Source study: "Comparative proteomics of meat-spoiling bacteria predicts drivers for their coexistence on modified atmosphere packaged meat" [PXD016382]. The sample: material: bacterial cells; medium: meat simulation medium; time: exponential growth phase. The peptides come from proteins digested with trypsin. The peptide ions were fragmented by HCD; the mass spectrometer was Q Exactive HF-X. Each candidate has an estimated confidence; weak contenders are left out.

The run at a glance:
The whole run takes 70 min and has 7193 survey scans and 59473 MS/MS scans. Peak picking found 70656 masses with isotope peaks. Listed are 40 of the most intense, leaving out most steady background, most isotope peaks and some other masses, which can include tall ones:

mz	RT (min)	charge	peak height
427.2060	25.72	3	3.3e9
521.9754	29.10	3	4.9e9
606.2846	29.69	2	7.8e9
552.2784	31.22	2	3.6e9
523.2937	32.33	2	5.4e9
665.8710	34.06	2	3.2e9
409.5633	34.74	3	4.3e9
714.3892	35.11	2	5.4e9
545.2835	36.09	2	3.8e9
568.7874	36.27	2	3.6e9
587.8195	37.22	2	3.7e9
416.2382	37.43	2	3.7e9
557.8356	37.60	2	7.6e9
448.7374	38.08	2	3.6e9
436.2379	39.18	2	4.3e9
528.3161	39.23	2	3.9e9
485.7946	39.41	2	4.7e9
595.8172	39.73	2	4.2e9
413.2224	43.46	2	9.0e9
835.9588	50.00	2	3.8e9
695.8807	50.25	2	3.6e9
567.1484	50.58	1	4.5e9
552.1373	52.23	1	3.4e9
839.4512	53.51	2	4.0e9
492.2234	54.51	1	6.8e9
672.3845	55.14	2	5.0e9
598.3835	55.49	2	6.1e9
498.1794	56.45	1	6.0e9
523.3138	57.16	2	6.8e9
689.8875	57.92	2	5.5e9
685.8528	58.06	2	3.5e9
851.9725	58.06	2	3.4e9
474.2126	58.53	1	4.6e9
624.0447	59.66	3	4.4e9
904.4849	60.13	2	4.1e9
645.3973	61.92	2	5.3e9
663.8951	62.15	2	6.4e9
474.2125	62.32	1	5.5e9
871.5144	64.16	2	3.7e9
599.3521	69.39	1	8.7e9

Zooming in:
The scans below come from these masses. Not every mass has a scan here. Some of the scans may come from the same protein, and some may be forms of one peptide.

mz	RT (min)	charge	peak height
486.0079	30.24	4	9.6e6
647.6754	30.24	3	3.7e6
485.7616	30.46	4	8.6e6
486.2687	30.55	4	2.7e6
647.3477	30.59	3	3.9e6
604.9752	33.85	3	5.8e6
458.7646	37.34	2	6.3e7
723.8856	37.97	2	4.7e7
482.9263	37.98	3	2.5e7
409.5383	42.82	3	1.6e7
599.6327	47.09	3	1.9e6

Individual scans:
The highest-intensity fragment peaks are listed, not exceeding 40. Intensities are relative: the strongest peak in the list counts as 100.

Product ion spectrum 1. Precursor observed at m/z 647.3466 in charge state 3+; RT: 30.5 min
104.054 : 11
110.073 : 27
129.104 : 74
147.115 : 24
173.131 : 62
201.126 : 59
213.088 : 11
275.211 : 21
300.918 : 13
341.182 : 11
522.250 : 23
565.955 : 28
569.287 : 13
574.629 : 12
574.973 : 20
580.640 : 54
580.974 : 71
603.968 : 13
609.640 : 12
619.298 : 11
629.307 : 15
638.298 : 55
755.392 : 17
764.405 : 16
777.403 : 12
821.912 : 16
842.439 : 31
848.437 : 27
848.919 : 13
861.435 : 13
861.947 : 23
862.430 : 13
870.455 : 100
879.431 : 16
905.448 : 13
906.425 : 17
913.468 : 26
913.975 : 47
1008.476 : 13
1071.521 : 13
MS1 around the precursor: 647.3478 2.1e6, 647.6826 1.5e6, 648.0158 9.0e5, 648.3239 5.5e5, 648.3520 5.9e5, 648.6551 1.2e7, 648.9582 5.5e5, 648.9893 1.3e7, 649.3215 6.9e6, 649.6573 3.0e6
Matched peaks:
y1	147.12
y2	275.21
y6	755.39
y7	842.44
y8	913.47
y10	1071.52
y14(2+)	764.41
y15(2+)	821.91
y16(2+)	870.46
y16(3+)	580.64
y17(2+)	913.98
b2	201.13
y1-H2O	129.10
y16-H2O(2+)	861.44
y16-NH3(2+)	861.95
y17-NH3(2+)	905.45
a2	173.13
internal PD	213.09
y16(3+) iso1	580.97
Best hit: ISPDKTLNGTASSTYEKK 0.99

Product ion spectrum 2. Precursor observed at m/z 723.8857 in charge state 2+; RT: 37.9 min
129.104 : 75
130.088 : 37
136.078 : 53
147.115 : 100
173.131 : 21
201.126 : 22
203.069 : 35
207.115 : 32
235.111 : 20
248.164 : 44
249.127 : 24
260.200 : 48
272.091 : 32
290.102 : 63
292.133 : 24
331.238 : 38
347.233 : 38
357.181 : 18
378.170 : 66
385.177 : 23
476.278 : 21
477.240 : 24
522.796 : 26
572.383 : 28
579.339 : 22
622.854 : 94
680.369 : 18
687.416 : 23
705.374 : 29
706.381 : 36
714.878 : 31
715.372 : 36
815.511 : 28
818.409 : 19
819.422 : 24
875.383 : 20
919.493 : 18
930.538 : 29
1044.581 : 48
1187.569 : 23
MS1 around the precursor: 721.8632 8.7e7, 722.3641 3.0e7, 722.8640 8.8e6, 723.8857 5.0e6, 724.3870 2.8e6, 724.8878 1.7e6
Matched peaks:
y1	147.12
y2	260.20
y3	331.24
y5	572.38
y6	687.42
y7	815.51
y8	930.54
y9	1044.58
y9(2+)	522.80
y10(2+)	579.34
y11(2+)	622.85
y12(2+)	680.37
b2	203.07
b3	290.10
b8	875.38
b11	1187.57
y1-H2O	129.10
y1-NH3	130.09
b3-H2O	272.09
b4-H2O	385.18
precursor-H2O(2+)	714.88
precursor-NH3(2+)	715.37
internal SL-CO	173.13
internal SL	201.13
internal DLQ	357.18
Best hit: SDSLNDKDLQALK 0.99

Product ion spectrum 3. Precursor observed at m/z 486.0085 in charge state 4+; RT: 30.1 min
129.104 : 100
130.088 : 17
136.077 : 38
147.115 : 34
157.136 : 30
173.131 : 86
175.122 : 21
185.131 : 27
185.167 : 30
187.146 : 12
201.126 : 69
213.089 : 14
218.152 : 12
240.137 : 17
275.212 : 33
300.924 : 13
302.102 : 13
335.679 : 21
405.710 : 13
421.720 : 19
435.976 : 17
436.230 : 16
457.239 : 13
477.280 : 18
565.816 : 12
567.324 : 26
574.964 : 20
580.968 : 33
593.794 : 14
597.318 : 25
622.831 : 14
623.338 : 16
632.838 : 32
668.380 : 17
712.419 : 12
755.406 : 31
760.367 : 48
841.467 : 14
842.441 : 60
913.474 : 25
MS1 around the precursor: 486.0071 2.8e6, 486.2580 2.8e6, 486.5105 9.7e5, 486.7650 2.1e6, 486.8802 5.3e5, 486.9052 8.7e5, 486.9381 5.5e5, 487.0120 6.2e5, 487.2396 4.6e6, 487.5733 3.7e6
Compared with scan 1, this peptide measures about 0.99 Da heavier. Shared peaks include scan 1's b2, y1, y2, y6, y7 and y8. Shifted by that mass, divided by the ion's charge: scan 1's y16(3+) to 580.97.
Matched peaks:
y1	147.12
y2	275.21
y4	567.32
y5	668.38
y6	755.41
y7	842.44
y7(2+)	421.72
y8	913.47
y8(2+)	457.24
y11(2+)	593.79
y16(3+)	580.97
y16(4+)	435.98
b2	201.13
y1-H2O	129.10
y1-NH3	130.09
b15-H2O(2+)	760.37
a2	173.13
internal PD	213.09
imm(Y)	136.08
y16(4+) iso1	436.23
Best hit: ISPDKTLN(+0.98)GTASSTYEKK 0.85

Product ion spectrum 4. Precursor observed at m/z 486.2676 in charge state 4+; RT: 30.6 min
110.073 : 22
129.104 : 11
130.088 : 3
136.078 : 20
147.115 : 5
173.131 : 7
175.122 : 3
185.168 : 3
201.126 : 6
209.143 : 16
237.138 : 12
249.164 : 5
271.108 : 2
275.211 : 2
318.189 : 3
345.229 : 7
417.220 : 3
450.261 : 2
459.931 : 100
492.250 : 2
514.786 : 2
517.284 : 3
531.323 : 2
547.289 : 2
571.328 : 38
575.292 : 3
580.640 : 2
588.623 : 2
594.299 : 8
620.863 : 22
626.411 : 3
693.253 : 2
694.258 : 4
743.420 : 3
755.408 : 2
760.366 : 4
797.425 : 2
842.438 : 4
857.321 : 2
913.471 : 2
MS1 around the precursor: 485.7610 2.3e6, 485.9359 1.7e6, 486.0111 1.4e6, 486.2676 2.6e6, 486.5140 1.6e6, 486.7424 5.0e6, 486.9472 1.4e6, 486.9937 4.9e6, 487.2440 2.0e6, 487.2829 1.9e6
Matched peaks:
y1	147.12
y2	275.21
y6	755.41
y7	842.44
y8	913.47
y16(3+)	580.64
b2	201.13
y1-H2O	129.10
y1-NH3	130.09
a2	173.13
imm(Y)	136.08
Best hit: ISPDKTLNGTASSTYEKK at M+2 0.80; alternatively ISPDKTLN(+0.98)GTASSTYEKK at M+1 0.10
The 1 Da shift has two readings: isotope or deamidation.

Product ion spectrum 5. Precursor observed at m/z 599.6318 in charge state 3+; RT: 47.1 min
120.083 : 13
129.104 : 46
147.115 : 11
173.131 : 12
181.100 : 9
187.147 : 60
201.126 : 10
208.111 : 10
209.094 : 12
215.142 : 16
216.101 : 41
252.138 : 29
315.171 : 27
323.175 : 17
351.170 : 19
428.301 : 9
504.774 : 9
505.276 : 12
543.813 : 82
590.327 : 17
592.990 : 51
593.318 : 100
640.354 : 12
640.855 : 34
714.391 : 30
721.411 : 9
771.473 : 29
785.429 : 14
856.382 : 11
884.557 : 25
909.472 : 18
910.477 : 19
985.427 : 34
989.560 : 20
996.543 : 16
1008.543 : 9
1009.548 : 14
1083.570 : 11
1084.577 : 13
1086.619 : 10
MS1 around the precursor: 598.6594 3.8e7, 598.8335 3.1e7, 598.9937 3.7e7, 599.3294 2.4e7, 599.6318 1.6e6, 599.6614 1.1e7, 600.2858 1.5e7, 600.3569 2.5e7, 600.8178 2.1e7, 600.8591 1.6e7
Matched peaks: no ion series assigned
Best hit: none found

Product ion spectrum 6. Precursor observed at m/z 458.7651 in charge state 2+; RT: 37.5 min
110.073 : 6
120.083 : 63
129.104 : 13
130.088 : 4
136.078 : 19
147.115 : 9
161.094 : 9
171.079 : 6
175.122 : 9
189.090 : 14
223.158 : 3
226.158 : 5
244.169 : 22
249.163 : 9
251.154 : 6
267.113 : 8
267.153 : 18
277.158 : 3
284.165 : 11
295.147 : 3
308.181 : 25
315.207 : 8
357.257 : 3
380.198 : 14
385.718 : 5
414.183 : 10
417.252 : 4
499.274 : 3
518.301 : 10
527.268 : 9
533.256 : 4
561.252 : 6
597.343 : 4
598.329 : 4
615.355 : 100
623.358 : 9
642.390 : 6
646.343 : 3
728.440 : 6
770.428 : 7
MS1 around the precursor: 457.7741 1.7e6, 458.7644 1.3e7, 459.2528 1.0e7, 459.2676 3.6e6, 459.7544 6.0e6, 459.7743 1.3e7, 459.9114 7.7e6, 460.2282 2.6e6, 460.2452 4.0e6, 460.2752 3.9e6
Matched peaks:
y1	175.12
y3	417.25
y4	518.30
y5	615.36
y5(2+)	308.18
y6	728.44
b2	189.09
y5-H2O	597.34
y5-NH3	598.33
b2-H2O	171.08
b3-H2O	284.17
a2	161.09
Best hit: TSIPTIER 0.99
Apparently also in the isolation window: FFEHIPK (2+), giving y1 147.12, y2 244.17, b2 295.15, y3 357.26, b4 561.25, y5 623.36, y6 770.43

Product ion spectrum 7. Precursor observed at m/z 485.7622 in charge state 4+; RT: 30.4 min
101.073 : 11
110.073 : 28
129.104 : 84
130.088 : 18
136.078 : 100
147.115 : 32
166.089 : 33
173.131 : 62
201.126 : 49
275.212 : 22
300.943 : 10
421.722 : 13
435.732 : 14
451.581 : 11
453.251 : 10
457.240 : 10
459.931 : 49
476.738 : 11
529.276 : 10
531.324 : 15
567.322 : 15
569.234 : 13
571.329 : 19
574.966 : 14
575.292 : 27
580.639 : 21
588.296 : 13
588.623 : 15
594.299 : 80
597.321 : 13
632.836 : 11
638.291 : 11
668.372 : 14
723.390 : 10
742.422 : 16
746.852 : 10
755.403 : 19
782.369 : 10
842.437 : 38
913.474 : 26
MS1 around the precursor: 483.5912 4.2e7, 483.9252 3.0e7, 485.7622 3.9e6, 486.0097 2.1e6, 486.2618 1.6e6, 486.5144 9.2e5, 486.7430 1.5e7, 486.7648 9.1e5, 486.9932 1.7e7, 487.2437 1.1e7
The same neutral mass as scan 1, at another charge and at about the same time. Shared peaks include that scan's b2, y1, y2, y6, y7, y8 and y16(3+).
Matched peaks:
y1	147.12
y2	275.21
y4	567.32
y5	668.37
y6	755.40
y7	842.44
y7(2+)	421.72
y8	913.47
y8(2+)	457.24
y16(3+)	580.64
y16(4+)	435.73
b2	201.13
y1-H2O	129.10
y1-NH3	130.09
a2	173.13
imm(Y)	136.08
Best hit: ISPDKTLNGTASSTYEKK 0.90

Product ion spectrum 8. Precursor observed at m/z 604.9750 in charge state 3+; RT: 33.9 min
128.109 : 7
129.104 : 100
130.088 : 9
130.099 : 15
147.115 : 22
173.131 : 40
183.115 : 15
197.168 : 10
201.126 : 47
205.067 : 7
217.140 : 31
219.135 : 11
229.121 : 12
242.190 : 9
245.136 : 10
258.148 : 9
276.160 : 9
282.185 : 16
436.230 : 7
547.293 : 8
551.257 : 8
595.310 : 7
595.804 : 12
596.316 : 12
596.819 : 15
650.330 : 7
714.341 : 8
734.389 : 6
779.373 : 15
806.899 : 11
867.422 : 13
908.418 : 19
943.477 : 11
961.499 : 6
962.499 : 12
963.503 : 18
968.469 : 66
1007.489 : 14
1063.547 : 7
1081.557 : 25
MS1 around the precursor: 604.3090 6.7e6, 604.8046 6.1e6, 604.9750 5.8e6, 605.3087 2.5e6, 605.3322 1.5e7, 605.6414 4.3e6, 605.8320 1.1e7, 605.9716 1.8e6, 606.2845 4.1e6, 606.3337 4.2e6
Relative to scan 3, the neutral mass is about 128.10 Da lighter. The peaks in common include that scan's b2 and y1. Shifted by that mass: that scan's y7 to 714.34 (y6 here).
Matched peaks:
y1	147.12
y2	276.16
y6	714.34
y15(2+)	806.90
b2	201.13
y1-H2O	129.10
y1-NH3	130.09
y2-H2O	258.15
b2-H2O	183.12
a2	173.13
Best hit: ISPDKTLN(+0.98)GTASSTYEK 0.80

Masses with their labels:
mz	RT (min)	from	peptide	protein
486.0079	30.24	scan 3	ISPDKTLN(+0.98)GTASSTYEKK	ABC transporter permease (A0A5F0MUJ3)
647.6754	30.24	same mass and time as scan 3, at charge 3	ISPDKTLN(+0.98)GTASSTYEKK	ABC transporter permease (A0A5F0MUJ3)
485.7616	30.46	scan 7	ISPDKTLNGTASSTYEKK	ABC transporter permease (A0A5F0MUJ3)
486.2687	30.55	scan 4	ISPDKTLNGTASSTYEKK at M+2 (uncertain)	ABC transporter permease (A0A5F0MUJ3)
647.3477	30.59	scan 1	ISPDKTLNGTASSTYEKK	ABC transporter permease (A0A5F0MUJ3)
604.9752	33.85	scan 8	ISPDKTLN(+0.98)GTASSTYEK (uncertain)	ABC transporter permease (A0A5F0MUJ3), if the peptide is right
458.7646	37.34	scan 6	TSIPTIER	ABC transporter permease (A0A5F0MUJ3)
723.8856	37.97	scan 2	SDSLNDKDLQALK	ABC transporter permease (A0A5F0MUJ3)
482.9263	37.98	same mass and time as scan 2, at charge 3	SDSLNDKDLQALK	ABC transporter permease (A0A5F0MUJ3)
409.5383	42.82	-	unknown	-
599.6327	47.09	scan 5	unknown	-

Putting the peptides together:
- Scans 1, 2, 3, 4, 6 and 7: 3 peptides of ABC transporter permease (CKN69_05960, A0A5F0MUJ3). These scans cover residues 72-110 of its 408 residues. Scan 8 may belong here too.